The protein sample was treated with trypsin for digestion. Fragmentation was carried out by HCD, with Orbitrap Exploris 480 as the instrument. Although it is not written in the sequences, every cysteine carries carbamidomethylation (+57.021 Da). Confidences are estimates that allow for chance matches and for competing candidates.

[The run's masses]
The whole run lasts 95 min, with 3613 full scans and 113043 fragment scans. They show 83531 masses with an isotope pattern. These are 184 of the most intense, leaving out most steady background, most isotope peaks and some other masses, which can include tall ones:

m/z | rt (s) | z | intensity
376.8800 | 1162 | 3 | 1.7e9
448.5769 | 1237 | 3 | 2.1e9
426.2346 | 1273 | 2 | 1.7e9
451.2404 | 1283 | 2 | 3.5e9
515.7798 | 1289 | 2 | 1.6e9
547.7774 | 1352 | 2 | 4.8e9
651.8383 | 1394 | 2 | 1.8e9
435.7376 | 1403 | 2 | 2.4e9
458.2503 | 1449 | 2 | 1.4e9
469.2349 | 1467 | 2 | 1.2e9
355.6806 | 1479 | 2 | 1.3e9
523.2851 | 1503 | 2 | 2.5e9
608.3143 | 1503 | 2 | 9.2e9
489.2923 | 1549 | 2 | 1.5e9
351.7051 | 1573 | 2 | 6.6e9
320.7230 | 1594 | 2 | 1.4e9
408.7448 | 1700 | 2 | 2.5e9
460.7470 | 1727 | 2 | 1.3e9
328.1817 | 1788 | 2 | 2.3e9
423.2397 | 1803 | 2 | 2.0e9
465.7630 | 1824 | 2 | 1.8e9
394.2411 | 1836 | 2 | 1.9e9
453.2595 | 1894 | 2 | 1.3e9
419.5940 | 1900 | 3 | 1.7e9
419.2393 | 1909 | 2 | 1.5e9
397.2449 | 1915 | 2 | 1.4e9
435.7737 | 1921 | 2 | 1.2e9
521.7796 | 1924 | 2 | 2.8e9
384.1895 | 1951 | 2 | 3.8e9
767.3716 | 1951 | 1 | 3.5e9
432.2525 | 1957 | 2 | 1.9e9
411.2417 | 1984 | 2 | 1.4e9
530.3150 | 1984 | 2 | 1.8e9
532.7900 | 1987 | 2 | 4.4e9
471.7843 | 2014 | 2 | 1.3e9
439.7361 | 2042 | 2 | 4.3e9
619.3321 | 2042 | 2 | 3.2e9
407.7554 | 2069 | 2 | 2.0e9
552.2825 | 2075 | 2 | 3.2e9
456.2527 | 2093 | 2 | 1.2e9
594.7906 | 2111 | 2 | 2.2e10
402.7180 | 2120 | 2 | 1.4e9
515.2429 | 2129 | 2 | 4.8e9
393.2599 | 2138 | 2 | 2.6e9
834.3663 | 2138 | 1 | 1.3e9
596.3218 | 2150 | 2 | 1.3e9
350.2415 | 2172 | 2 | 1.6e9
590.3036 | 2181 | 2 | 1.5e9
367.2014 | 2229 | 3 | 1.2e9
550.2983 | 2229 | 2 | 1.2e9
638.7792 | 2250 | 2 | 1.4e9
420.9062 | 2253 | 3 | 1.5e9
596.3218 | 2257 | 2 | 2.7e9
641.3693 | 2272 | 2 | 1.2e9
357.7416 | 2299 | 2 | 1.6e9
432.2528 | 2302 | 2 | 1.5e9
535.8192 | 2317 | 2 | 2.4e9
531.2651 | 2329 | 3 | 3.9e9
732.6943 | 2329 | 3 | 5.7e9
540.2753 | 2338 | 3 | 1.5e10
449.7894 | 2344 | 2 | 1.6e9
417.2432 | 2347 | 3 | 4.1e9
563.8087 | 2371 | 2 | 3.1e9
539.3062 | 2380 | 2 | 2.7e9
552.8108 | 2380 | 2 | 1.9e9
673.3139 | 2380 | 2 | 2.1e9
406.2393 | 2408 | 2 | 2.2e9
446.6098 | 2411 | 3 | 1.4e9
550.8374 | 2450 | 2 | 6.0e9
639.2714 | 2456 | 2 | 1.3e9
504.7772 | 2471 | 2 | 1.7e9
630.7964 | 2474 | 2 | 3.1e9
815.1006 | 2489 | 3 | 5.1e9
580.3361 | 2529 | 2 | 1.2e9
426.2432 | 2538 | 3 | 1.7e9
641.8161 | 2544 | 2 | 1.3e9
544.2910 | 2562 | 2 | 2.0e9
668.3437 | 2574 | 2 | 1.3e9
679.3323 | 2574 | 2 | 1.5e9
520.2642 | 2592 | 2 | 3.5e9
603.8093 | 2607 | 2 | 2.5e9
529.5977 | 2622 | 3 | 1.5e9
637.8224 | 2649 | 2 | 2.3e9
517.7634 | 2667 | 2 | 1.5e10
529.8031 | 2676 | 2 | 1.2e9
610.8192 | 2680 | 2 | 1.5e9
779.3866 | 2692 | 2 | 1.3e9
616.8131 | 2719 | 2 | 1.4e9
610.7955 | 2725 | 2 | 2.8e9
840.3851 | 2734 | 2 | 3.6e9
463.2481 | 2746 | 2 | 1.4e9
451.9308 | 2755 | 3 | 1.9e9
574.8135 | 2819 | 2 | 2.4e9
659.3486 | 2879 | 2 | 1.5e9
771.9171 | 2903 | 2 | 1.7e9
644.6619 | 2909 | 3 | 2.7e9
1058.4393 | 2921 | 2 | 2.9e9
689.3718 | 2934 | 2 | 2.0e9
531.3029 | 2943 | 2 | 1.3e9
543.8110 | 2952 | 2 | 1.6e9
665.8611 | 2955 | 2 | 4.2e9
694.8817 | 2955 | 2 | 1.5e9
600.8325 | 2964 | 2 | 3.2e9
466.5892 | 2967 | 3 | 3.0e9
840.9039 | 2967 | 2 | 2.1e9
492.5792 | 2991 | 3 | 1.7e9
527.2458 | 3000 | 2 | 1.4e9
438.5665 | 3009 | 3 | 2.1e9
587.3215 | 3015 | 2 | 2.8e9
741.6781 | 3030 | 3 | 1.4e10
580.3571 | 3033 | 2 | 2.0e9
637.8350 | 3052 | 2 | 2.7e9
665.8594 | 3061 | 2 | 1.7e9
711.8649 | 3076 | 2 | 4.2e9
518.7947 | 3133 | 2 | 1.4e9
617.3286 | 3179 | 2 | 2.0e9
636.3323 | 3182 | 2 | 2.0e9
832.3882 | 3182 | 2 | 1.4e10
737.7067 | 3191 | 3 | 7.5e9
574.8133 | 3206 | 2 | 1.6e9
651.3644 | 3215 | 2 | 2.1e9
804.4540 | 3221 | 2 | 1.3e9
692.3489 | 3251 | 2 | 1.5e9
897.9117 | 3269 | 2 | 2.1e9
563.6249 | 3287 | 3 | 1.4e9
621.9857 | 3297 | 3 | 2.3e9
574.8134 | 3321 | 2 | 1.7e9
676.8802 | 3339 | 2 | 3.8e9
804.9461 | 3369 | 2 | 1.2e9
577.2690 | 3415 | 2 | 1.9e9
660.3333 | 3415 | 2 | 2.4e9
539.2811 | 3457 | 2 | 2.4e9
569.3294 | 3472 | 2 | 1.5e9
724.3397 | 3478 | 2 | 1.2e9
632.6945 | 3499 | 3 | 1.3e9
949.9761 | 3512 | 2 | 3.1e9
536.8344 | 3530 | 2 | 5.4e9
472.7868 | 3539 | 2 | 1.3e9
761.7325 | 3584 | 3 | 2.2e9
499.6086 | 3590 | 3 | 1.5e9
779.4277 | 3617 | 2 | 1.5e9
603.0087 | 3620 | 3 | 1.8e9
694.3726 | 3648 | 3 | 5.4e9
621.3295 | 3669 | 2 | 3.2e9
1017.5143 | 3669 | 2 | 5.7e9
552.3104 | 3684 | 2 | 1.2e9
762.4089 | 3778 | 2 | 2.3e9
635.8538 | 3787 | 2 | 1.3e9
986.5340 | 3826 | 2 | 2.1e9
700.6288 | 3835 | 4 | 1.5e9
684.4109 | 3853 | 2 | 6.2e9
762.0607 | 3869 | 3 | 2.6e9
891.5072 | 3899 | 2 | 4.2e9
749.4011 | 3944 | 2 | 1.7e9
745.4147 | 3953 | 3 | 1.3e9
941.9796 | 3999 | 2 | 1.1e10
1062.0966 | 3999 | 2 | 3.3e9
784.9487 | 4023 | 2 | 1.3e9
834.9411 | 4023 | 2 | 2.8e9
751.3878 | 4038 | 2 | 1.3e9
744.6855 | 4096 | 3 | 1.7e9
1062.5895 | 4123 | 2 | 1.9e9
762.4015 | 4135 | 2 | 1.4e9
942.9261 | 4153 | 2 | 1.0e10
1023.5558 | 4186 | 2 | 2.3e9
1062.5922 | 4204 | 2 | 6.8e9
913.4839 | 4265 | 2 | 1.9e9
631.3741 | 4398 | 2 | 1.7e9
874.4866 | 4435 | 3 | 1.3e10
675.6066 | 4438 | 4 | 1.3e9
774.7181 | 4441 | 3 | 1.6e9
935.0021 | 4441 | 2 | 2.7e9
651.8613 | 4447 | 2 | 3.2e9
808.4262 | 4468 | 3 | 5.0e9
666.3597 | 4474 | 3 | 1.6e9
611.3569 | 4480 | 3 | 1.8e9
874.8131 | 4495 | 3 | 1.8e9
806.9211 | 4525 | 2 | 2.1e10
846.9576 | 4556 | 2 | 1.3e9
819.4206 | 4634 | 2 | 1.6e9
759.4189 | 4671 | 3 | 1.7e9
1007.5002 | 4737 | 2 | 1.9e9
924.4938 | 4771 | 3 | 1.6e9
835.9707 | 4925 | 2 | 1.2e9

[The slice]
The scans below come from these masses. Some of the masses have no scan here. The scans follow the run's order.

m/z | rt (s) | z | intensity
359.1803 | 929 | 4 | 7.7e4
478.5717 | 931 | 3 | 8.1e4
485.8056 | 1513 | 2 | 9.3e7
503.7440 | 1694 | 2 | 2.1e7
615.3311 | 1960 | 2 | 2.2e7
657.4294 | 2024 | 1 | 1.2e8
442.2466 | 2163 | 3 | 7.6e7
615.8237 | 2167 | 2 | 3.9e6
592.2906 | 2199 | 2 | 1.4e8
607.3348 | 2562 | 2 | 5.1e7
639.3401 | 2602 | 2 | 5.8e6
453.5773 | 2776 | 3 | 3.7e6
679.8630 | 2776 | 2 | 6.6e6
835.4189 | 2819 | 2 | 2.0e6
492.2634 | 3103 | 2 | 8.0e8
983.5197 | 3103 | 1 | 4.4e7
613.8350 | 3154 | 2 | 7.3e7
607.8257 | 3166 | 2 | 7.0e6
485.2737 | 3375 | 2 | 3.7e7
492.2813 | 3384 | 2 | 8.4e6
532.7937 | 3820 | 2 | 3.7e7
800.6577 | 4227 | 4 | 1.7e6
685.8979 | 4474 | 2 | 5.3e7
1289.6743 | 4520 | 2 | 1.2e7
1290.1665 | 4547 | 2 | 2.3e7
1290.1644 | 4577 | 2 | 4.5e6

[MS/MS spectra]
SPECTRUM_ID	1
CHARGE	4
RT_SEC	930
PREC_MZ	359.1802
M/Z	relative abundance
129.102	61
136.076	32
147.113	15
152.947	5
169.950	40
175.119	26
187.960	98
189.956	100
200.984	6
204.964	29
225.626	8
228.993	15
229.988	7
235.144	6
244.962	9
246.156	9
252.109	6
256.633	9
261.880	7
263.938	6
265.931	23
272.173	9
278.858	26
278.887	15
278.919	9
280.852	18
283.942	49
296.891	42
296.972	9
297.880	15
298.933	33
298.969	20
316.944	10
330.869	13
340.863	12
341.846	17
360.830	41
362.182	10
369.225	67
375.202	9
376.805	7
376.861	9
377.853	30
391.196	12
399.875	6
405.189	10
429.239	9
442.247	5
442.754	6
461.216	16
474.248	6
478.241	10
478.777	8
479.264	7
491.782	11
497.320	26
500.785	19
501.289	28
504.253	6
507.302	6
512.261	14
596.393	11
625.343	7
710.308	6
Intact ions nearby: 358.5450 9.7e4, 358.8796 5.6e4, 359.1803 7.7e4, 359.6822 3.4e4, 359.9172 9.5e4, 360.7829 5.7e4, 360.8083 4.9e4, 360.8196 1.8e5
Rank 1: VYSHNHAIHEAR (prob. 0.90)
Annotated peaks:
| m/z | ion |
|---|---|
| 136.08 | immonium Y |
| 175.12 | y(1) |
| 235.14 | a(2) |
| 246.16 | y(2) |
| 256.63 | y(4)^2 |
| 362.18 | y(9)^3 |
| 375.20 | y(3) |
| 391.20 | y(10)^3 |
| 405.19 | b(7)^2 |
| 474.25 | y(8)^2 |
| 512.26 | y(4) |
| 625.34 | y(5) |

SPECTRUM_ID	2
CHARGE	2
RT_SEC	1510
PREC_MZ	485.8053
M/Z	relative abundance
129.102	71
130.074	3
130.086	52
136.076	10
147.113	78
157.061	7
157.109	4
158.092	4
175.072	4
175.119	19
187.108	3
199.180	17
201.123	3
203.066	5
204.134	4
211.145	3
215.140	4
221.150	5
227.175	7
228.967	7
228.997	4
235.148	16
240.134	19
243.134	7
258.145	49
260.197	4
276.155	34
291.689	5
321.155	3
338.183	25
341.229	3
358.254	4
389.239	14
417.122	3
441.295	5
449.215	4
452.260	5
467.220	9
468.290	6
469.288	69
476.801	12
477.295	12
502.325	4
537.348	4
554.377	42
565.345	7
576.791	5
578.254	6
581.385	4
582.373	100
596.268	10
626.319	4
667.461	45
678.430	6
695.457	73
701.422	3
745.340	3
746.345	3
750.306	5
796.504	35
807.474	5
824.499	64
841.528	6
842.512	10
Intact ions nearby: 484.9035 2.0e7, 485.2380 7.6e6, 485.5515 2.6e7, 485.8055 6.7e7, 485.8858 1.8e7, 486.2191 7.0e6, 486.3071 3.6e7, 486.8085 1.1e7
Rank 1: RLAQILEK (prob. 0.99)
Annotated peaks:
| m/z | ion |
|---|---|
| 129.10 | y(1)-H2O |
| 130.09 | y(1)-NH3 |
| 147.11 | y(1) |
| 199.18 | internal-IL-CO |
| 215.14 | internal-LE-CO |
| 227.18 | internal-IL |
| 235.15 | b(4)^2 |
| 243.13 | internal-LE |
| 258.15 | y(2)-H2O |
| 276.16 | y(2) |
| 291.69 | b(5)^2 |
| 341.23 | b(3) |
| 389.24 | y(3) |
| 441.30 | a(4) |
| 452.26 | b(4)-NH3 |
| 469.29 | b(4) |
| 476.80 | precursor-H2O^2 |
| 477.30 | precursor-NH3^2 |
| 502.33 | y(4) |
| 554.38 | a(5) |
| 565.35 | b(5)-NH3 |
| 582.37 | b(5) |
| 667.46 | a(6) |
| 678.43 | b(6)-NH3 |
| 695.46 | b(6) |
| 701.42 | y(6) |
| 796.50 | a(7) |
| 807.47 | b(7)-NH3 |
| 824.50 | b(7) |

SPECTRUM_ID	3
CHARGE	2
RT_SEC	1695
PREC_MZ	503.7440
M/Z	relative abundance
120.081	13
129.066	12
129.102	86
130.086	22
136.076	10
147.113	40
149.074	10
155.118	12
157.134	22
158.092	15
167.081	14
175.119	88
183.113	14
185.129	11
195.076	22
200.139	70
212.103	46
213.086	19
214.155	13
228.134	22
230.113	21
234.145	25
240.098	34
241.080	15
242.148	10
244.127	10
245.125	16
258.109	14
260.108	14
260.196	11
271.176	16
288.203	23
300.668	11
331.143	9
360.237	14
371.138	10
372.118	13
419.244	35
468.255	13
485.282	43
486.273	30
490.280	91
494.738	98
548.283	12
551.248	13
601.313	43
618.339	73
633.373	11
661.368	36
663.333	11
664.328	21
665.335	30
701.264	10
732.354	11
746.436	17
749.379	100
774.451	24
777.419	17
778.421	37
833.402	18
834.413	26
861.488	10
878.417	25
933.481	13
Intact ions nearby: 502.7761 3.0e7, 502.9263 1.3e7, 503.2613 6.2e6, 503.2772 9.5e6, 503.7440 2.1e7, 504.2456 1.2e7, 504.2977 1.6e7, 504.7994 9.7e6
Rank 1: QEMQAMIR (prob. 0.99)
Annotated peaks:
| m/z | ion |
|---|---|
| 158.09 | y(1)-NH3 |
| 175.12 | y(1) |
| 230.11 | a(2) |
| 240.10 | b(2)-H2O |
| 241.08 | b(2)-NH3 |
| 258.11 | b(2) |
| 260.11 | internal-MQ |
| 271.18 | y(2)-NH3 |
| 288.20 | y(2) |
| 331.14 | internal-MQA |
| 371.14 | b(3)-H2O |
| 372.12 | b(3)-NH3 |
| 419.24 | y(3) |
| 490.28 | y(4) |
| 494.74 | precursor-H2O^2 |
| 601.31 | y(5)-NH3 |
| 618.34 | y(5) |
| 732.35 | y(6)-NH3 |
| 749.38 | y(6) |
| 878.42 | y(7) |

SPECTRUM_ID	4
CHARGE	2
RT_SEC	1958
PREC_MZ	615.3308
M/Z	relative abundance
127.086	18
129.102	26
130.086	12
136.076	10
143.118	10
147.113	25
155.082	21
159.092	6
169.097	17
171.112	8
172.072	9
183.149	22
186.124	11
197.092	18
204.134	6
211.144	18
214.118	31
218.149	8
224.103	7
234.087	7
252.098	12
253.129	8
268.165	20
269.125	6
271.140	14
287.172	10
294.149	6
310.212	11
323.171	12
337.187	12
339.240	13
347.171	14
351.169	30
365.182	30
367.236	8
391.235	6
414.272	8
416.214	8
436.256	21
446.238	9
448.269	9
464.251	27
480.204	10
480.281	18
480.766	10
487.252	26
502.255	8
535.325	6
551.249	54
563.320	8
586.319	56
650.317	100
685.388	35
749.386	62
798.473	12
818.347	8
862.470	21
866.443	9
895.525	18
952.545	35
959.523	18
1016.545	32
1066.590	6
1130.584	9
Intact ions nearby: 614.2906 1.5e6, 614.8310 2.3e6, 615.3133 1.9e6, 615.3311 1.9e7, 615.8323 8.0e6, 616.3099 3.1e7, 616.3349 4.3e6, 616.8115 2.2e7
Rank 1: VNGPLVVAEGM[Oxidation]K (prob. 0.99)
Annotated peaks:
| m/z | ion |
|---|---|
| 127.09 | internal-GP-CO |
| 129.10 | y(1)-H2O |
| 130.09 | y(1)-NH3 |
| 143.12 | internal-VA-CO |
| 147.11 | y(1) |
| 155.08 | internal-GP |
| 171.11 | internal-VA |
| 172.07 | internal-NG |
| 183.15 | internal-PL-CO |
| 186.12 | a(2) |
| 197.09 | b(2)-NH3 |
| 211.14 | internal-PL |
| 214.12 | b(2) |
| 253.13 | b(3)-H2O |
| 268.17 | internal-GPL |
| 269.13 | internal-NGP |
| 271.14 | b(3) |
| 287.17 | y(3)-CH4SO |
| 294.15 | y(2) |
| 310.21 | internal-PLV |
| 351.17 | y(3) |
| 367.24 | internal-GPLV |
| 416.21 | y(4)-CH4SO |
| 464.25 | b(5)-NH3 |
| 487.25 | y(5)-CH4SO |
| 551.25 | y(5) |
| 563.32 | b(6)-NH3 |
| 586.32 | y(6)-CH4SO |
| 650.32 | y(6) |
| 685.39 | y(7)-CH4SO |
| 749.39 | y(7) |
| 798.47 | y(8)-CH4SO |
| 862.47 | y(8) |
| 895.53 | y(9)-CH4SO |
| 952.55 | y(10)-CH4SO |
| 959.52 | y(9) |
| 1016.55 | y(10) |
| 1066.59 | y(11)-CH4SO |
| 1130.58 | y(11) |

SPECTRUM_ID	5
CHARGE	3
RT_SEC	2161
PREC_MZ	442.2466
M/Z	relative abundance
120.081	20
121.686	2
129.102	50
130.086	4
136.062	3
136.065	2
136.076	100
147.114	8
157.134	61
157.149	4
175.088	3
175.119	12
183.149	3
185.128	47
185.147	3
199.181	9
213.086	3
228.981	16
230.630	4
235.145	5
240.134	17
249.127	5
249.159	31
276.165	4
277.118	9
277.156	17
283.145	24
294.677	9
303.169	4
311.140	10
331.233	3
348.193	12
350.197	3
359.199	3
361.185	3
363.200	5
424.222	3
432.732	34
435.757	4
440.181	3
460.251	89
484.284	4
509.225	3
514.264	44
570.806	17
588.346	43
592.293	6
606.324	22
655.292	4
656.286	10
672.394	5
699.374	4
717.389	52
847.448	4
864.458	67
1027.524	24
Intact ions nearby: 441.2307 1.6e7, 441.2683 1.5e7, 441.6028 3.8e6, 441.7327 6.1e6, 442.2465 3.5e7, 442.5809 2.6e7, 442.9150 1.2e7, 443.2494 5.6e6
Rank 1: IALYFEKPSTR (prob. 0.99)
Annotated peaks:
| m/z | ion |
|---|---|
| 120.08 | immonium F |
| 136.08 | immonium Y |
| 157.13 | a(2) |
| 175.12 | y(1) |
| 185.13 | b(2) |
| 230.63 | y(4)^2 |
| 249.16 | internal-LY-CO |
| 276.17 | y(2) |
| 277.12 | internal-FE |
| 277.16 | internal-LY |
| 283.15 | internal-YF-CO |
| 294.68 | y(5)^2 |
| 311.14 | internal-YF |
| 348.19 | internal-ALY |
| 350.20 | y(6)-H2O^2 |
| 359.20 | y(6)^2 |
| 363.20 | y(3) |
| 424.22 | y(7)-NH3^2 |
| 432.73 | y(7)^2 |
| 440.18 | internal-YFE |
| 460.25 | y(4) |
| 514.26 | y(8)^2 |
| 570.81 | y(9)^2 |
| 588.35 | y(5) |
| 606.32 | y(10)^2 |
| 699.37 | y(6)-H2O |
| 717.39 | y(6) |
| 864.46 | y(7) |
| 1027.52 | y(8) |

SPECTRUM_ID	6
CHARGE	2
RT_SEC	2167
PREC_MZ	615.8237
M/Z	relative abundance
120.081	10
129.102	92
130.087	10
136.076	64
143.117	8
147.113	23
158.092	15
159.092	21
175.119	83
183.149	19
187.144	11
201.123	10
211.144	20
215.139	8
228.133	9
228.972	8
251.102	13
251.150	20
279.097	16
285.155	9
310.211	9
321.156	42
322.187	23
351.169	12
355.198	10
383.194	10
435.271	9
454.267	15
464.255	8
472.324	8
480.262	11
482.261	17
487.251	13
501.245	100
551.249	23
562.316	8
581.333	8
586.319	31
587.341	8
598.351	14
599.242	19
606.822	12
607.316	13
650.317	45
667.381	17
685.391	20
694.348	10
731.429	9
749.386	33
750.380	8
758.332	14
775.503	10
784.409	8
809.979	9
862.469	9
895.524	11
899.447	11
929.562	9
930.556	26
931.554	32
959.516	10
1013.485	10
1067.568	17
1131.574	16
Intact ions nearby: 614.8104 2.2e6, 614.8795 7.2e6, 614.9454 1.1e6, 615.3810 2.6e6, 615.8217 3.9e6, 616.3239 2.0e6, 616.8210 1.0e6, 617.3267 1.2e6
Against scan 4, this peptide measures about 0.99 Da heavier. The peaks in common include that scan's y(1), y(3), y(5), y(6), y(7), y(8) and y(9). Shifted by that mass: scan 4's y(11) to 1131.57.
Rank 1: VN[Deamidated]GPLVVAEGM[Oxidation]K (prob. 0.99)
Annotated peaks:
| m/z | ion |
|---|---|
| 129.10 | y(1)-H2O |
| 130.09 | y(1)-NH3 |
| 147.11 | y(1) |
| 310.21 | internal-PLV |
| 351.17 | y(3) |
| 383.19 | internal-N[Deamidated]GPL |
| 454.27 | a(5) |
| 464.26 | b(5)-H2O |
| 480.26 | y(9)^2 |
| 482.26 | b(5) |
| 487.25 | y(5)-CH4SO |
| 551.25 | y(5) |
| 581.33 | b(6) |
| 586.32 | y(6)-CH4SO |
| 606.82 | precursor-H2O^2 |
| 607.32 | precursor-NH3^2 |
| 650.32 | y(6) |
| 685.39 | y(7)-CH4SO |
| 749.39 | y(7) |
| 862.47 | y(8) |
| 895.52 | y(9)-CH4SO |
| 959.52 | y(9) |
| 1067.57 | y(11)-CH4SO |
| 1131.57 | y(11) |

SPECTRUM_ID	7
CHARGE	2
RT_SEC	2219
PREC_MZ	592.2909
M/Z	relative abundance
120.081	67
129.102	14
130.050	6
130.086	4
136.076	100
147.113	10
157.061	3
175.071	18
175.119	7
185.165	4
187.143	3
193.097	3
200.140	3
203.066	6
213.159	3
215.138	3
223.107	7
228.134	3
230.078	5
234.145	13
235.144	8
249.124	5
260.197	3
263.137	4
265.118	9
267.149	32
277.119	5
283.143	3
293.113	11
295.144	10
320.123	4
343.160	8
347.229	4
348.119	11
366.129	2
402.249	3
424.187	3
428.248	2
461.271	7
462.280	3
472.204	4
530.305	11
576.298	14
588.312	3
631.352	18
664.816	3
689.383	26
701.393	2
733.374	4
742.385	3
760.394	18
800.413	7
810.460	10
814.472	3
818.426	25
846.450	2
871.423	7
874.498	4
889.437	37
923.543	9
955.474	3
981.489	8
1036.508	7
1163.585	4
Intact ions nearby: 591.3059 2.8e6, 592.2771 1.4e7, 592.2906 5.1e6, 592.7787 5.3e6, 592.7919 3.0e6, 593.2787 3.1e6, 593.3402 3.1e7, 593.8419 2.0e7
Rank 1: FFEETGAINR (prob. 0.99)
Annotated peaks:
| m/z | ion |
|---|---|
| 120.08 | immonium F |
| 175.12 | y(1) |
| 267.15 | a(2) |
| 295.14 | b(2) |
| 402.25 | y(3) |
| 424.19 | b(3) |
| 530.31 | y(5) |
| 631.35 | y(6) |
| 742.39 | y(7)-H2O |
| 760.39 | y(7) |
| 871.42 | y(8)-H2O |
| 889.44 | y(8) |
| 1036.51 | y(9) |

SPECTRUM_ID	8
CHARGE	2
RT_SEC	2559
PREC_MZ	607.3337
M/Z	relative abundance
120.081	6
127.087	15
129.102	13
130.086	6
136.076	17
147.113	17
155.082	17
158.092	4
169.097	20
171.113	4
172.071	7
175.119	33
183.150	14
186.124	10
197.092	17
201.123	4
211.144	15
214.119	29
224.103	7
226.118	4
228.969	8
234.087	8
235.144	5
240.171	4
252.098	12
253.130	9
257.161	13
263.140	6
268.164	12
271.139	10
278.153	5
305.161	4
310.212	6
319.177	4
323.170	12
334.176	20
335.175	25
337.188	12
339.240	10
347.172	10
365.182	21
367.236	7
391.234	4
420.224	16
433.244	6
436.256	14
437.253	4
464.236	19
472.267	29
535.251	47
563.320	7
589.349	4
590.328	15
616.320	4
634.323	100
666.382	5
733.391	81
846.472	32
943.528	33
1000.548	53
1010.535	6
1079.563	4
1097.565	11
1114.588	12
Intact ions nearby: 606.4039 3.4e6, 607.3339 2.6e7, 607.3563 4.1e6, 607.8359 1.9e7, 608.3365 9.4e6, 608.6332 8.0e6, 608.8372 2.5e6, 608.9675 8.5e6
Against scan 4, the neutral mass is about 15.99 Da lighter. Shared peaks include that scan's b(2), b(3) and y(1). Shifted by that mass: that scan's y(2) to 278.15, y(3) to 335.18, y(5) to 535.25, y(6) to 634.32, y(7) to 733.39.
Rank 1: VNGPLVVAEGMK (prob. 0.99)
Annotated peaks:
| m/z | ion |
|---|---|
| 127.09 | internal-GP-CO |
| 129.10 | y(1)-H2O |
| 130.09 | y(1)-NH3 |
| 147.11 | y(1) |
| 155.08 | internal-GP |
| 171.11 | internal-VA |
| 172.07 | internal-NG |
| 183.15 | internal-PL-CO |
| 186.12 | a(2) |
| 197.09 | b(2)-NH3 |
| 211.14 | internal-PL |
| 214.12 | b(2) |
| 253.13 | b(3)-H2O |
| 268.16 | internal-GPL |
| 271.14 | b(3) |
| 278.15 | y(2) |
| 310.21 | internal-PLV |
| 335.18 | y(3) |
| 367.24 | internal-GPLV |
| 472.27 | y(9)^2 |
| 535.25 | y(5) |
| 563.32 | b(6)-NH3 |
| 634.32 | y(6) |
| 733.39 | y(7) |
| 846.47 | y(8) |
| 943.53 | y(9) |
| 1000.55 | y(10) |
| 1097.57 | y(11)-NH3 |
| 1114.59 | y(11) |

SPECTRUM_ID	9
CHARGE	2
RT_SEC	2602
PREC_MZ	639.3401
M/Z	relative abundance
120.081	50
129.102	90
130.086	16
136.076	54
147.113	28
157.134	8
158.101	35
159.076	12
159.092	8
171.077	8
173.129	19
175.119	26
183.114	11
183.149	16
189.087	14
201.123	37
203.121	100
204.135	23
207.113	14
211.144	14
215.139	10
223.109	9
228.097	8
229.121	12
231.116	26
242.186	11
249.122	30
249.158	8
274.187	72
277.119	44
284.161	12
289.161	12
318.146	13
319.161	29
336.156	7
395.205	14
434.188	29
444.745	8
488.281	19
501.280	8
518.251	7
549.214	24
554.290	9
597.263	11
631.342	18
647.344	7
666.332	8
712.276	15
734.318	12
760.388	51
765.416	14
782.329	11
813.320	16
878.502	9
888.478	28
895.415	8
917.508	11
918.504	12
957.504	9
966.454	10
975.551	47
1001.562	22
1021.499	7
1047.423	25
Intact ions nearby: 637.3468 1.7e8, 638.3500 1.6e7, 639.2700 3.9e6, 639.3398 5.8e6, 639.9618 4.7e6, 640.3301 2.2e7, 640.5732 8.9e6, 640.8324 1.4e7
Rank 1: FELKEIEDVR (prob. 0.99)
Annotated peaks:
| m/z | ion |
|---|---|
| 120.08 | immonium F |
| 175.12 | y(1) |
| 249.12 | a(2) |
| 274.19 | y(2) |
| 277.12 | b(2) |
| 444.75 | y(7)^2 |
| 501.28 | y(8)^2 |
| 518.25 | y(4) |
| 631.34 | y(5) |
| 647.34 | b(5) |
| 760.39 | y(6) |
| 888.48 | y(7) |
| 1001.56 | y(8) |

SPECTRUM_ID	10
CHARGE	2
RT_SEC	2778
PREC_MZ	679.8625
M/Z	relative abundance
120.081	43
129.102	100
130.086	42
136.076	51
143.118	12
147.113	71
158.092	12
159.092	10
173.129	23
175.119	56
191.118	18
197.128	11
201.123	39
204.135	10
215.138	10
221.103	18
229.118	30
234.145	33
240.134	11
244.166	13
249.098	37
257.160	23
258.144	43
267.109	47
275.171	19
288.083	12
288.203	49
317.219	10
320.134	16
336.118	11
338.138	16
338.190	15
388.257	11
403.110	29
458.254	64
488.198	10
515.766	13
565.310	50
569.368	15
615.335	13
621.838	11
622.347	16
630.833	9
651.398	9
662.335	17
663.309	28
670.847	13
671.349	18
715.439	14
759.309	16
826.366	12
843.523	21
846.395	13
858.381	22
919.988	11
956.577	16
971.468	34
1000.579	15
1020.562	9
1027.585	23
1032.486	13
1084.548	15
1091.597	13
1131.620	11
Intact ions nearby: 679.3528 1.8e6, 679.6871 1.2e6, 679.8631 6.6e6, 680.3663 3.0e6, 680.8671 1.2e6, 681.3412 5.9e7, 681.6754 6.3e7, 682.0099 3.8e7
Rank 1: N[Deamidated]GDDIKDVLIQK (prob. 0.99)
Annotated peaks:
| m/z | ion |
|---|---|
| 129.10 | y(1)-H2O |
| 130.09 | y(1)-NH3 |
| 147.11 | y(1) |
| 257.16 | y(2)-H2O |
| 258.14 | y(2)-NH3 |
| 275.17 | y(2) |
| 288.08 | b(3) |
| 388.26 | y(3) |
| 403.11 | b(4) |
| 622.35 | y(11)^2 |
| 670.85 | precursor-H2O^2 |
| 671.35 | precursor-NH3^2 |
| 715.44 | y(6) |
| 759.31 | b(7) |
| 843.52 | y(7) |
| 858.38 | b(8) |
| 971.47 | b(9) |
| 1084.55 | b(10) |

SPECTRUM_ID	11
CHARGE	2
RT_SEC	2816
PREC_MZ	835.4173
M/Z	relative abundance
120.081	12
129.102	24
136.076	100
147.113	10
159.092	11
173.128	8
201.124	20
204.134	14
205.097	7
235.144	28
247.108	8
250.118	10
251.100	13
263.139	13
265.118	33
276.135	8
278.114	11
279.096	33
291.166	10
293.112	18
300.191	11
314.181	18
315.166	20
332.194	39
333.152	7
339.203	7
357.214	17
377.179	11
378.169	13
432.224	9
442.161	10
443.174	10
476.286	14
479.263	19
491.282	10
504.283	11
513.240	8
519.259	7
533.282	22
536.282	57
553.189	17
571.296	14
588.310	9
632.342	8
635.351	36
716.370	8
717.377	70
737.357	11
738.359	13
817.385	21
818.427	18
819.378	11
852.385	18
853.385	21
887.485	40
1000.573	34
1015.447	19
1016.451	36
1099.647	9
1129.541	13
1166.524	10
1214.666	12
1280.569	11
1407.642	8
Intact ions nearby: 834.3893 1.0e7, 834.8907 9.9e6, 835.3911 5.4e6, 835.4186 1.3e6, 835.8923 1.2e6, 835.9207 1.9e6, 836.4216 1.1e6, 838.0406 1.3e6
Rank 1: none found

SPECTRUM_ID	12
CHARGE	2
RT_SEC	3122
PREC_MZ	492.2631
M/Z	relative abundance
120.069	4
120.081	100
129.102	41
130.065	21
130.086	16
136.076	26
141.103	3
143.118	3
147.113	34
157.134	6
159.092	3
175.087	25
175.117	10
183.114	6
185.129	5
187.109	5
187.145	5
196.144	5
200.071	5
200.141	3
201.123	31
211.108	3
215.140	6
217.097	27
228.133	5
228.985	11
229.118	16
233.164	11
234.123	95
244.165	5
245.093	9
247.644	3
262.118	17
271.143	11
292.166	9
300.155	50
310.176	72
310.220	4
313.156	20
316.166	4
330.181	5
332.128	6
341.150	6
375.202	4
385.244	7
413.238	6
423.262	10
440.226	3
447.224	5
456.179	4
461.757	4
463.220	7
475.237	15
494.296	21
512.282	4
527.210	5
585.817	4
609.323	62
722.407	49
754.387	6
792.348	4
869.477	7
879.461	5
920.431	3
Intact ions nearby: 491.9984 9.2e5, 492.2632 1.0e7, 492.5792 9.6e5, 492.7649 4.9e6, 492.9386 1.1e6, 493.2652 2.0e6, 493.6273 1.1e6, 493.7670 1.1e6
Rank 1: NFIDAIYK (prob. 0.99)
Annotated peaks:
| m/z | ion |
|---|---|
| 120.08 | immonium F |
| 129.10 | y(1)-H2O |
| 130.09 | y(1)-NH3 |
| 136.08 | immonium Y |
| 147.11 | y(1) |
| 157.13 | internal-AI-CO |
| 185.13 | internal-AI |
| 201.12 | internal-ID-CO |
| 229.12 | internal-ID |
| 234.12 | a(2) |
| 245.09 | b(2)-NH3 |
| 262.12 | b(2) |
| 292.17 | y(2)-H2O |
| 300.16 | internal-IDA |
| 310.18 | y(2) |
| 375.20 | b(3) |
| 413.24 | internal-IDAI |
| 423.26 | y(3) |
| 447.22 | internal-FIDA |
| 463.22 | internal-DAIY |
| 494.30 | y(4) |
| 609.32 | y(5) |
| 722.41 | y(6) |
| 869.48 | y(7) |

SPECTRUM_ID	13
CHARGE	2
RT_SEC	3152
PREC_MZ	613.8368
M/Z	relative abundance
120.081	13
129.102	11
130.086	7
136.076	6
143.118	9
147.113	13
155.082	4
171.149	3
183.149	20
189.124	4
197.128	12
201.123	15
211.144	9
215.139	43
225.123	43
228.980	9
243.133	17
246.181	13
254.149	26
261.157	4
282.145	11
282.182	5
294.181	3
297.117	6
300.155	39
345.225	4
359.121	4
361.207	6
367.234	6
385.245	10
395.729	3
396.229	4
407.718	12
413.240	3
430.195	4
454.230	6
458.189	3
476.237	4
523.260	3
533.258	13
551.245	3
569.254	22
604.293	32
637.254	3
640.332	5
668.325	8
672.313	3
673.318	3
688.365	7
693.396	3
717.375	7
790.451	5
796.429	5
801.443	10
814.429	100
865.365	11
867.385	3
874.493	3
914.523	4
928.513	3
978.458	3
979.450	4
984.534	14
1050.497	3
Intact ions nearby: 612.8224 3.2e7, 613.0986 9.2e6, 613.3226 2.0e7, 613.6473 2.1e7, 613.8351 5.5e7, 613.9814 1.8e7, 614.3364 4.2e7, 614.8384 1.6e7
Rank 1: ELGLPIAGDDVK (prob. 0.99)
Annotated peaks:
| m/z | ion |
|---|---|
| 129.10 | y(1)-H2O |
| 130.09 | y(1)-NH3 |
| 147.11 | y(1) |
| 183.15 | internal-LP-CO |
| 211.14 | internal-LP |
| 215.14 | a(2) |
| 225.12 | b(2)-H2O |
| 243.13 | b(2) |
| 246.18 | y(2) |
| 282.15 | b(3)-H2O |
| 282.18 | internal-PIA |
| 300.16 | b(3) |
| 359.12 | internal-AGDD |
| 361.21 | y(3) |
| 385.25 | a(4) |
| 407.72 | y(8)^2 |
| 413.24 | b(4) |
| 454.23 | internal-PIAGD |
| 476.24 | y(4) |
| 533.26 | y(5) |
| 569.25 | internal-PIAGDD |
| 604.29 | y(6) |
| 717.38 | y(7) |
| 796.43 | y(8)-H2O |
| 814.43 | y(8) |
| 984.53 | y(10) |

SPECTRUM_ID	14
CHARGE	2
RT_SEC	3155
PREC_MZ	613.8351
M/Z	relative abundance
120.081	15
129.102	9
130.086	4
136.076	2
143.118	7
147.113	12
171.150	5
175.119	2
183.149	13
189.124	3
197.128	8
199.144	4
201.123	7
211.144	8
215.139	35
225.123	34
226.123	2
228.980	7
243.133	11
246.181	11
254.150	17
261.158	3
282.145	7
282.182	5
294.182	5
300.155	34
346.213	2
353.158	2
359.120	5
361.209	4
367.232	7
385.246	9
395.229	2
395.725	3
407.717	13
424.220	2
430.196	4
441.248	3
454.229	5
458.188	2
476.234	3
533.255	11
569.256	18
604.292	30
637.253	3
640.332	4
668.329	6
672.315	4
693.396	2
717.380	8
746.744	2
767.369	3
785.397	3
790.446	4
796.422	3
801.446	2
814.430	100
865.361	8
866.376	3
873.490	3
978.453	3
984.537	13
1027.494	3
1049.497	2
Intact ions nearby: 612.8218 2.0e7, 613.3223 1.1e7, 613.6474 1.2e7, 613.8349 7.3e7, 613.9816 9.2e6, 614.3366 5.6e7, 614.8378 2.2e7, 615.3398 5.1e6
Same precursor as scan 13 and at about the same time. Recurring here: that scan's y(3), y(4), y(5), y(6), y(7), y(8), y(8)^2 and y(10).
Rank 1: ELGLPIAGDDVK (prob. 0.99)
Annotated peaks:
| m/z | ion |
|---|---|
| 129.10 | y(1)-H2O |
| 130.09 | y(1)-NH3 |
| 147.11 | y(1) |
| 183.15 | internal-LP-CO |
| 211.14 | internal-LP |
| 215.14 | a(2) |
| 225.12 | b(2)-H2O |
| 243.13 | b(2) |
| 246.18 | y(2) |
| 282.15 | b(3)-H2O |
| 282.18 | internal-PIA |
| 300.16 | b(3) |
| 359.12 | internal-AGDD |
| 361.21 | y(3) |
| 395.23 | b(4)-H2O |
| 407.72 | y(8)^2 |
| 454.23 | internal-PIAGD |
| 476.23 | y(4) |
| 533.26 | y(5) |
| 569.26 | internal-PIAGDD |
| 604.29 | y(6) |
| 717.38 | y(7) |
| 796.42 | y(8)-H2O |
| 814.43 | y(8) |
| 984.54 | y(10) |

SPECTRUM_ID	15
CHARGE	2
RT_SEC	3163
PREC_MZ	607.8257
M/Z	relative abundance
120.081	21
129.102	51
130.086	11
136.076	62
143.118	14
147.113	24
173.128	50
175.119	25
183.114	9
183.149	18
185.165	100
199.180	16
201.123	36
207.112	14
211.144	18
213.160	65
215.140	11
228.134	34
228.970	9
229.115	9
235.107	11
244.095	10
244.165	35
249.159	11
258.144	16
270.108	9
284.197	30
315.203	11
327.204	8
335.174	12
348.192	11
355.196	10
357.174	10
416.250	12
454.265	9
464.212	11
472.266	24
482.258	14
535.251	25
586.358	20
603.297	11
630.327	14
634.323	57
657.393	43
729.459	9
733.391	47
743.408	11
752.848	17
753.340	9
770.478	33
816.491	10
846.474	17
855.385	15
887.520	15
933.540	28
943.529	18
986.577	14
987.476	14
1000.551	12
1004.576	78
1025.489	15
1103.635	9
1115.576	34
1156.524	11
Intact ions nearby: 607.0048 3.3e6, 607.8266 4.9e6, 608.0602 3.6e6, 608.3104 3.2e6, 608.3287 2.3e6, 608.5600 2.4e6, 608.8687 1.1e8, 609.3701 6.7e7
Against scan 8, this peptide measures about 0.98 Da heavier. Shared peaks include that scan's y(3), y(5), y(6), y(7), y(8), y(9), y(9)^2 and y(10). Shifted by that mass: scan 8's y(11) to 1115.58.
Rank 1: VN[Deamidated]GPLVVAEGMK (prob. 0.99)
Annotated peaks:
| m/z | ion |
|---|---|
| 129.10 | y(1)-H2O |
| 130.09 | y(1)-NH3 |
| 147.11 | y(1) |
| 270.11 | internal-N[Deamidated]GP |
| 335.17 | y(3) |
| 357.17 | internal-VAEG |
| 454.27 | a(5) |
| 464.21 | y(4) |
| 472.27 | y(9)^2 |
| 482.26 | b(5) |
| 535.25 | y(5) |
| 634.32 | y(6) |
| 733.39 | y(7) |
| 846.47 | y(8) |
| 943.53 | y(9) |
| 1000.55 | y(10) |
| 1115.58 | y(11) |

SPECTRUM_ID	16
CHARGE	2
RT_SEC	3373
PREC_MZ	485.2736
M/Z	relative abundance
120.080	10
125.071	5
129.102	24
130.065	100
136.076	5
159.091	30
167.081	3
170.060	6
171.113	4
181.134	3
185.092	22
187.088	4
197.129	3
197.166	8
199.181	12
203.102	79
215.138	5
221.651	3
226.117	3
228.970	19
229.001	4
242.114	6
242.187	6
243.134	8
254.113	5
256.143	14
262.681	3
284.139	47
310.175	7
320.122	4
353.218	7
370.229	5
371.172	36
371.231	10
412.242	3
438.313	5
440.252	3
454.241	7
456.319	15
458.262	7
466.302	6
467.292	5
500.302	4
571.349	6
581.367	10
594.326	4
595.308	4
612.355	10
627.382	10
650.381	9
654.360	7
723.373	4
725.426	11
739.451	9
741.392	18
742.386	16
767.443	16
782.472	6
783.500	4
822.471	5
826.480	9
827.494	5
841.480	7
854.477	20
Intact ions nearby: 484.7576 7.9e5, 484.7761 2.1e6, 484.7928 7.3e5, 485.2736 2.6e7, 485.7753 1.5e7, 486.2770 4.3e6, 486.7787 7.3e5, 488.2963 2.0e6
Rank 1: KLEIPWSP (prob. 0.95)
Annotated peaks:
| m/z | ion |
|---|---|
| 159.09 | immonium W |
| 185.09 | y(2)-H2O |
| 203.10 | y(2) |
| 242.19 | b(2) |
| 353.22 | b(3)-H2O |
| 371.17 | y(3)-H2O |
| 371.23 | b(3) |
| 466.30 | b(4)-H2O |
| 467.29 | b(4)-NH3 |
| 581.37 | b(5) |
| 739.45 | a(6) |
| 767.44 | b(6) |
| 826.48 | a(7) |
| 854.48 | b(7) |

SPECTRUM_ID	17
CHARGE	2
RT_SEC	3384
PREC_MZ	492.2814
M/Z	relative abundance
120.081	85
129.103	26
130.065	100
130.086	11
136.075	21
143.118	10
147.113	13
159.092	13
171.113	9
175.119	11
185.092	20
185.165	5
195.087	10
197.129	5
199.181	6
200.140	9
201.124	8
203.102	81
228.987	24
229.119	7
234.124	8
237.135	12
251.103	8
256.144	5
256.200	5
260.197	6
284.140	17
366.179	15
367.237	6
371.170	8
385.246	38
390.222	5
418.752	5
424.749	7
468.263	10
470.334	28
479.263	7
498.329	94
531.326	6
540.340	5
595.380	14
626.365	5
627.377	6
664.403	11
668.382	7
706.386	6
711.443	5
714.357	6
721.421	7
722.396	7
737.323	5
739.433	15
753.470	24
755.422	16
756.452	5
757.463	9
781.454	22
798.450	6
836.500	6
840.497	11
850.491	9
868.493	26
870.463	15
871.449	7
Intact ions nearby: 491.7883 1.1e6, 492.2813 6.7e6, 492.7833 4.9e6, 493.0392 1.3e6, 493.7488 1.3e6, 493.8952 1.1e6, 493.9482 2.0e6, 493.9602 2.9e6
Against scan 16, the neutral mass is about 14.02 Da heavier. Recurring here: that scan's y(2). Shifted by that mass: that scan's b(2) to 256.20, b(3) to 385.25, b(5) to 595.38, b(6) to 781.45, b(7) to 868.49.
Rank 1: K[Methyl]LEIPWSP (prob. 0.75); alternatively KLE[Methyl]IPWSP (prob. 0.10)
The doubt is over which residue is modified.
Annotated peaks for the first candidate:
| m/z | ion |
|---|---|
| 159.09 | immonium W |
| 185.09 | y(2)-H2O |
| 203.10 | y(2) |
| 256.20 | b(2) |
| 367.24 | b(3)-H2O |
| 371.17 | y(3)-H2O |
| 385.25 | b(3) |
| 470.33 | a(4) |
| 498.33 | b(4) |
| 595.38 | b(5) |
| 753.47 | a(6) |
| 781.45 | b(6) |
| 840.50 | a(7) |
| 850.49 | b(7)-H2O |
| 868.49 | b(7) |

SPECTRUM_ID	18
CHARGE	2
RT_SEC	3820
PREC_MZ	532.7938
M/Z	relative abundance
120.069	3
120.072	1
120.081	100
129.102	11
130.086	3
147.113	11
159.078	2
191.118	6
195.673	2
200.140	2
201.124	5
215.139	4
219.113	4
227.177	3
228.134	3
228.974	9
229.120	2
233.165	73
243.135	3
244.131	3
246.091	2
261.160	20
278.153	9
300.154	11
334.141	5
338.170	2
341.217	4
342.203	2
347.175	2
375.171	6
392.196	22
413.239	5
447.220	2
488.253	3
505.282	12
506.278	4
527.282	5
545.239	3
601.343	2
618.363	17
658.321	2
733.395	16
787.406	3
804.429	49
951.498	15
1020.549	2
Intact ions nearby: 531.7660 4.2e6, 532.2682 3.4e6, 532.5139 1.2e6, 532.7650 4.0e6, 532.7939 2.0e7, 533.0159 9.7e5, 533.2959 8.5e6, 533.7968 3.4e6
Rank 1: LFADILNMK (prob. 0.99)
Annotated peaks:
| m/z | ion |
|---|---|
| 120.08 | immonium F |
| 129.10 | y(1)-H2O |
| 130.09 | y(1)-NH3 |
| 147.11 | y(1) |
| 191.12 | internal-FA-CO |
| 200.14 | internal-LN-CO |
| 201.12 | internal-DI-CO |
| 219.11 | internal-FA |
| 227.18 | internal-IL |
| 228.13 | internal-LN |
| 229.12 | internal-DI |
| 233.17 | a(2) |
| 246.09 | internal-NM |
| 261.16 | b(2) |
| 278.15 | y(2) |
| 300.15 | internal-ADI |
| 334.14 | internal-FAD |
| 341.22 | internal-ILN |
| 342.20 | internal-DIL |
| 375.17 | y(3)-NH3 |
| 392.20 | y(3) |
| 413.24 | internal-ADIL |
| 447.22 | b(4) |
| 488.25 | y(4)-NH3 |
| 505.28 | y(4) |
| 601.34 | y(5)-NH3 |
| 618.36 | y(5) |
| 733.40 | y(6) |
| 787.41 | y(7)-NH3 |
| 804.43 | y(7) |
| 951.50 | y(8) |

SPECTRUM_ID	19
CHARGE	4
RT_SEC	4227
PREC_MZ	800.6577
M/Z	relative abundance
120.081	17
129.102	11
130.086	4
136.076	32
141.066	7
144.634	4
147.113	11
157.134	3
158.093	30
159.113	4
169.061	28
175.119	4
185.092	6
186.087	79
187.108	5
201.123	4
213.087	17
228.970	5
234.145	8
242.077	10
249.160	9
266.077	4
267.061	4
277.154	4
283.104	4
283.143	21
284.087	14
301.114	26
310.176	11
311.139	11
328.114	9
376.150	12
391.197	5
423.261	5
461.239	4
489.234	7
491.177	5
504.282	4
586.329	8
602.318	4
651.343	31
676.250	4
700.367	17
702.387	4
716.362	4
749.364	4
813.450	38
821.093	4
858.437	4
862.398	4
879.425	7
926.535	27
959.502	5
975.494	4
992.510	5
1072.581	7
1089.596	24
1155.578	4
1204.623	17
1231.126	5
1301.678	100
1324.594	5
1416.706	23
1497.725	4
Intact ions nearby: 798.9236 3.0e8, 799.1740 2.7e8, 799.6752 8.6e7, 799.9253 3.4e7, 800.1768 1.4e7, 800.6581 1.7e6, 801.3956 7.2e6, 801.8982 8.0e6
Rank 1: FYISVEPLNDKTIELISNGTIKEDMDSK (prob. 0.60)
Annotated peaks:
| m/z | ion |
|---|---|
| 120.08 | immonium F |
| 129.10 | y(1)-H2O |
| 130.09 | y(1)-NH3 |
| 136.08 | immonium Y |
| 147.11 | y(1) |
| 234.15 | y(2) |
| 283.14 | a(2) |
| 311.14 | b(2) |
| 821.09 | y(22)^3 |
| 1231.13 | y(22)^2 |
| 1324.59 | y(12) |

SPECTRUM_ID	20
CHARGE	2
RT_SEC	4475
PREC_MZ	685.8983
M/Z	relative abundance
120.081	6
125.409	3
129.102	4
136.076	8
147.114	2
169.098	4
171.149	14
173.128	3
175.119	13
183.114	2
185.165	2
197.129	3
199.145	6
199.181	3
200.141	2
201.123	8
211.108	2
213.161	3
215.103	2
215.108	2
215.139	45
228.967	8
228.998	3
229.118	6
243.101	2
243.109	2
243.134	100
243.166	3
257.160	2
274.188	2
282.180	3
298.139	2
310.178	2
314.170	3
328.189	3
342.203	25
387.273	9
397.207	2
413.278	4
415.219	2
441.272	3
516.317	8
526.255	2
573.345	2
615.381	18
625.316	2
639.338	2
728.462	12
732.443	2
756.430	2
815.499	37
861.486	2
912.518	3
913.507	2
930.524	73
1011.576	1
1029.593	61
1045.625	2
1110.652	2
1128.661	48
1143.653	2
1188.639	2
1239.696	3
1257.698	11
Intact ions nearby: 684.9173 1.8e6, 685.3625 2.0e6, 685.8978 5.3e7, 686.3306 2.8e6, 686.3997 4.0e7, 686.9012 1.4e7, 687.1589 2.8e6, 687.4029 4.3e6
Rank 1: LEVVDSLVELVR (prob. 0.99)
Annotated peaks:
| m/z | ion |
|---|---|
| 171.15 | internal-VV-CO |
| 173.13 | internal-SL-CO |
| 175.12 | y(1) |
| 183.11 | internal-SL-H2O |
| 185.17 | internal-LV-CO |
| 199.15 | internal-VV |
| 201.12 | internal-SL |
| 211.11 | internal-EV-H2O |
| 213.16 | internal-LV |
| 215.10 | internal-VD |
| 215.14 | a(2) |
| 229.12 | internal-EV |
| 243.13 | b(2) |
| 257.16 | y(2)-NH3 |
| 274.19 | y(2) |
| 310.18 | internal-EVV-H2O |
| 314.17 | internal-VVD |
| 328.19 | internal-EVV |
| 342.20 | b(3) |
| 387.27 | y(3) |
| 413.28 | a(4) |
| 415.22 | internal-VDSL |
| 441.27 | b(4) |
| 516.32 | y(4) |
| 615.38 | y(5) |
| 625.32 | b(6)-H2O |
| 728.46 | y(6) |
| 815.50 | y(7) |
| 912.52 | y(8)-H2O |
| 913.51 | y(8)-NH3 |
| 930.52 | y(8) |
| 1011.58 | y(9)-H2O |
| 1029.59 | y(9) |
| 1110.65 | y(10)-H2O |
| 1128.66 | y(10) |
| 1239.70 | y(11)-H2O |
| 1257.70 | y(11) |

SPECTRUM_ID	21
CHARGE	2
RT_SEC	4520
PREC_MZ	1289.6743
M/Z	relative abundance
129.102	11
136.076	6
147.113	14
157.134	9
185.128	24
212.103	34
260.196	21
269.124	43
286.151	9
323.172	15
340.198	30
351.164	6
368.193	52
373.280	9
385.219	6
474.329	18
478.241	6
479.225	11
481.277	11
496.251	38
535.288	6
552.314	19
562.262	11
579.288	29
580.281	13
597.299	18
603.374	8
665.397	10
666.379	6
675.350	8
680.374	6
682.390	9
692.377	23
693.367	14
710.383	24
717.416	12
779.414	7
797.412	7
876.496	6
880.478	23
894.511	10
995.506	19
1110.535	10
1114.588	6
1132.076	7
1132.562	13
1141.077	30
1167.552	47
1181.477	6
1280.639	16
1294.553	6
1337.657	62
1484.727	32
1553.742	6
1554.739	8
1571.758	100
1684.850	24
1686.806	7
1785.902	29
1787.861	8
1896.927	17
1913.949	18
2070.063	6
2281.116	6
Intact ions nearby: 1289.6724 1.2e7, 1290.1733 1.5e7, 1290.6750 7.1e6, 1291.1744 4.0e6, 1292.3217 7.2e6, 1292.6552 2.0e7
Rank 1: IAIPNGVQTISFGLGDDYNETILK (prob. 0.99)
Annotated peaks:
| m/z | ion |
|---|---|
| 129.10 | y(1)-H2O |
| 136.08 | immonium Y |
| 147.11 | y(1) |
| 157.13 | a(2) |
| 185.13 | b(2) |
| 212.10 | internal-PN |
| 260.20 | y(2) |
| 269.12 | internal-PNG |
| 368.19 | internal-PNGV |
| 373.28 | y(3) |
| 474.33 | y(4) |
| 496.25 | internal-PNGVQ |
| 597.30 | internal-PNGVQT |
| 603.37 | y(5) |
| 665.40 | b(7) |
| 717.42 | y(6) |
| 876.50 | b(9)-H2O |
| 880.48 | y(7) |
| 894.51 | b(9) |
| 995.51 | y(8) |
| 1110.54 | y(9) |
| 1132.08 | y(21)-H2O^2 |
| 1132.56 | y(21)-NH3^2 |
| 1141.08 | y(21)^2 |
| 1167.55 | y(10) |
| 1280.64 | y(11) |
| 1337.66 | y(12) |
| 1484.73 | y(13) |
| 1553.74 | y(14)-H2O |
| 1554.74 | y(14)-NH3 |
| 1571.76 | y(14) |
| 1684.85 | y(15) |
| 1785.90 | y(16) |
| 1896.93 | y(17)-NH3 |
| 1913.95 | y(17) |
| 2070.06 | y(19) |
| 2281.12 | y(21) |

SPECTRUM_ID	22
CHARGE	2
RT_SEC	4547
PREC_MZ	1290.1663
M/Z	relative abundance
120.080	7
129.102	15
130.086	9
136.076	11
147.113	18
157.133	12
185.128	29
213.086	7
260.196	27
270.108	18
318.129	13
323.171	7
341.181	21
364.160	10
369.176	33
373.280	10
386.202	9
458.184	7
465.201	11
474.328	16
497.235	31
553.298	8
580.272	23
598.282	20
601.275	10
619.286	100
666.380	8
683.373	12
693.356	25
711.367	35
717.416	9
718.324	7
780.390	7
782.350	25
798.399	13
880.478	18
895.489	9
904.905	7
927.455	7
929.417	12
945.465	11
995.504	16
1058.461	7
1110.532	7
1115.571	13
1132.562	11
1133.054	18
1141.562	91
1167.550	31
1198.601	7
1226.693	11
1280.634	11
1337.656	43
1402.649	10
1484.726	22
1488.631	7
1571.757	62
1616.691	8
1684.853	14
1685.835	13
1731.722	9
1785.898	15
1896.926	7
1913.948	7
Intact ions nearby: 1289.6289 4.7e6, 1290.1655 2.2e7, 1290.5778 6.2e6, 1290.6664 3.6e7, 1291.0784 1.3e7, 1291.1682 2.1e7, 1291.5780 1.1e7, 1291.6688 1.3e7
Compared with scan 21, this peptide measures about 0.98 Da heavier. Shared peaks include that scan's y(10), y(11), y(12), y(13), y(14), y(15), y(16) and y(17). Moved by the same mass, divided by the ion's charge: scan 21's b(7) to 666.38, b(9) to 895.49, y(21)^2 to 1141.56.
Rank 1: IAIPN[Deamidated]GVQTISFGLGDDYNETILK (prob. 0.95)
Annotated peaks:
| m/z | ion |
|---|---|
| 120.08 | immonium F |
| 129.10 | y(1)-H2O |
| 130.09 | y(1)-NH3 |
| 136.08 | immonium Y |
| 147.11 | y(1) |
| 157.13 | a(2) |
| 185.13 | b(2) |
| 213.09 | internal-PN[Deamidated] |
| 260.20 | y(2) |
| 270.11 | internal-PN[Deamidated]G |
| 369.18 | internal-PN[Deamidated]GV |
| 373.28 | y(3) |
| 386.20 | internal-GVQT |
| 474.33 | y(4) |
| 497.24 | internal-PN[Deamidated]GVQ |
| 598.28 | internal-PN[Deamidated]GVQT |
| 666.38 | b(7) |
| 717.42 | y(6) |
| 880.48 | y(7) |
| 895.49 | b(9) |
| 995.50 | y(8) |
| 1110.53 | y(9) |
| 1132.56 | y(21)-H2O^2 |
| 1133.05 | y(21)-NH3^2 |
| 1141.56 | y(21)^2 |
| 1167.55 | y(10) |
| 1280.63 | y(11) |
| 1337.66 | y(12) |
| 1484.73 | y(13) |
| 1571.76 | y(14) |
| 1684.85 | y(15) |
| 1785.90 | y(16) |
| 1896.93 | y(17)-NH3 |
| 1913.95 | y(17) |

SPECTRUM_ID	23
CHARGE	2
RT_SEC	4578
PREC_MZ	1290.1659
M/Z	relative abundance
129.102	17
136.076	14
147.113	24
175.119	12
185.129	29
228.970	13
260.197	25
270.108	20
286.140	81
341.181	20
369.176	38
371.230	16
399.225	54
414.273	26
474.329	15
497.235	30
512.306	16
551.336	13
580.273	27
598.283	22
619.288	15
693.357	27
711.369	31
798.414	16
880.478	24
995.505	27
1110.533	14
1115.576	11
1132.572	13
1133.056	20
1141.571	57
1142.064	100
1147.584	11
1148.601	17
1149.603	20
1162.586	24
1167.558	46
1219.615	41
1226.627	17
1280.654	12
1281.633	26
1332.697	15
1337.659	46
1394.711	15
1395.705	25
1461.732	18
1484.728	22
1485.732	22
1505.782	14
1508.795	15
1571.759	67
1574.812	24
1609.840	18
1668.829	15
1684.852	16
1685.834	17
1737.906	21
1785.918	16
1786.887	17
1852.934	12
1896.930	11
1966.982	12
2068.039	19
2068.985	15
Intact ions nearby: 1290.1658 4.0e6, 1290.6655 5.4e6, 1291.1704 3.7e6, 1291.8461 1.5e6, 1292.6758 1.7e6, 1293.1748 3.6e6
The same precursor as scan 22. Shared peaks include scan 22's y(8), y(9), y(10), y(12), y(13), y(14), y(15) and y(21)^2.
Rank 1: IAIPN[Deamidated]GVQTISFGLGDDYNETILK (prob. 0.85); alternatively IAIPNGVQ[Deamidated]TISFGLGDDYNETILK (prob. 0.15)
The doubt is over which residue is modified.
Annotated peaks for the first candidate:
| m/z | ion |
|---|---|
| 129.10 | y(1)-H2O |
| 136.08 | immonium Y |
| 147.11 | y(1) |
| 185.13 | b(2) |
| 260.20 | y(2) |
| 270.11 | internal-PN[Deamidated]G |
| 286.14 | internal-LGD |
| 369.18 | internal-PN[Deamidated]GV |
| 474.33 | y(4) |
| 497.24 | internal-PN[Deamidated]GVQ |
| 598.28 | internal-PN[Deamidated]GVQT |
| 880.48 | y(7) |
| 995.51 | y(8) |
| 1110.53 | y(9) |
| 1133.06 | y(21)-NH3^2 |
| 1141.57 | y(21)^2 |
| 1142.06 | y(21)^2 M+1 |
| 1167.56 | y(10) |
| 1337.66 | y(12) |
| 1484.73 | y(13) |
| 1485.73 | y(13) M+1 |
| 1571.76 | y(14) |
| 1684.85 | y(15) |
| 1896.93 | y(17)-NH3 |

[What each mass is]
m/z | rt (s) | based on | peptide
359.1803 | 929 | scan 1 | VYSHNHAIHEAR
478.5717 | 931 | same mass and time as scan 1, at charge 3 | VYSHNHAIHEAR
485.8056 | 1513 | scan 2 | RLAQILEK
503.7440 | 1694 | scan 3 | QEMQAMIR
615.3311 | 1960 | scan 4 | VNGPLVVAEGM[Oxidation]K
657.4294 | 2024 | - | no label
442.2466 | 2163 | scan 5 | IALYFEKPSTR
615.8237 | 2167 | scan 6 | VN[Deamidated]GPLVVAEGM[Oxidation]K
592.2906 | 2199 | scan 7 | FFEETGAINR
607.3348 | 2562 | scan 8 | VNGPLVVAEGMK
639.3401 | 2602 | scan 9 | FELKEIEDVR
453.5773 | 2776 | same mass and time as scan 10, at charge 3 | N[Deamidated]GDDIKDVLIQK
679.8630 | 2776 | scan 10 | N[Deamidated]GDDIKDVLIQK
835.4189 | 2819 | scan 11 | no label
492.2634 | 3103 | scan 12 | NFIDAIYK
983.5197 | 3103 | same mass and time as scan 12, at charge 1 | NFIDAIYK
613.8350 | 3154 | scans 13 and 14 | ELGLPIAGDDVK
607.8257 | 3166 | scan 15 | VN[Deamidated]GPLVVAEGMK
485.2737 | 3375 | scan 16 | KLEIPWSP
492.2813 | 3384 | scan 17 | K[Methyl]LEIPWSP (site uncertain)
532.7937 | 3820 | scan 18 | LFADILNMK
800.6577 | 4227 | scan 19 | FYISVEPLNDKTIELISNGTIKEDMDSK (uncertain)
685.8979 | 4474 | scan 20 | LEVVDSLVELVR
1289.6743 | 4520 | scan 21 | IAIPNGVQTISFGLGDDYNETILK
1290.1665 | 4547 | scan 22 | IAIPN[Deamidated]GVQTISFGLGDDYNETILK
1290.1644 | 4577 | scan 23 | IAIPN[Deamidated]GVQTISFGLGDDYNETILK (site uncertain)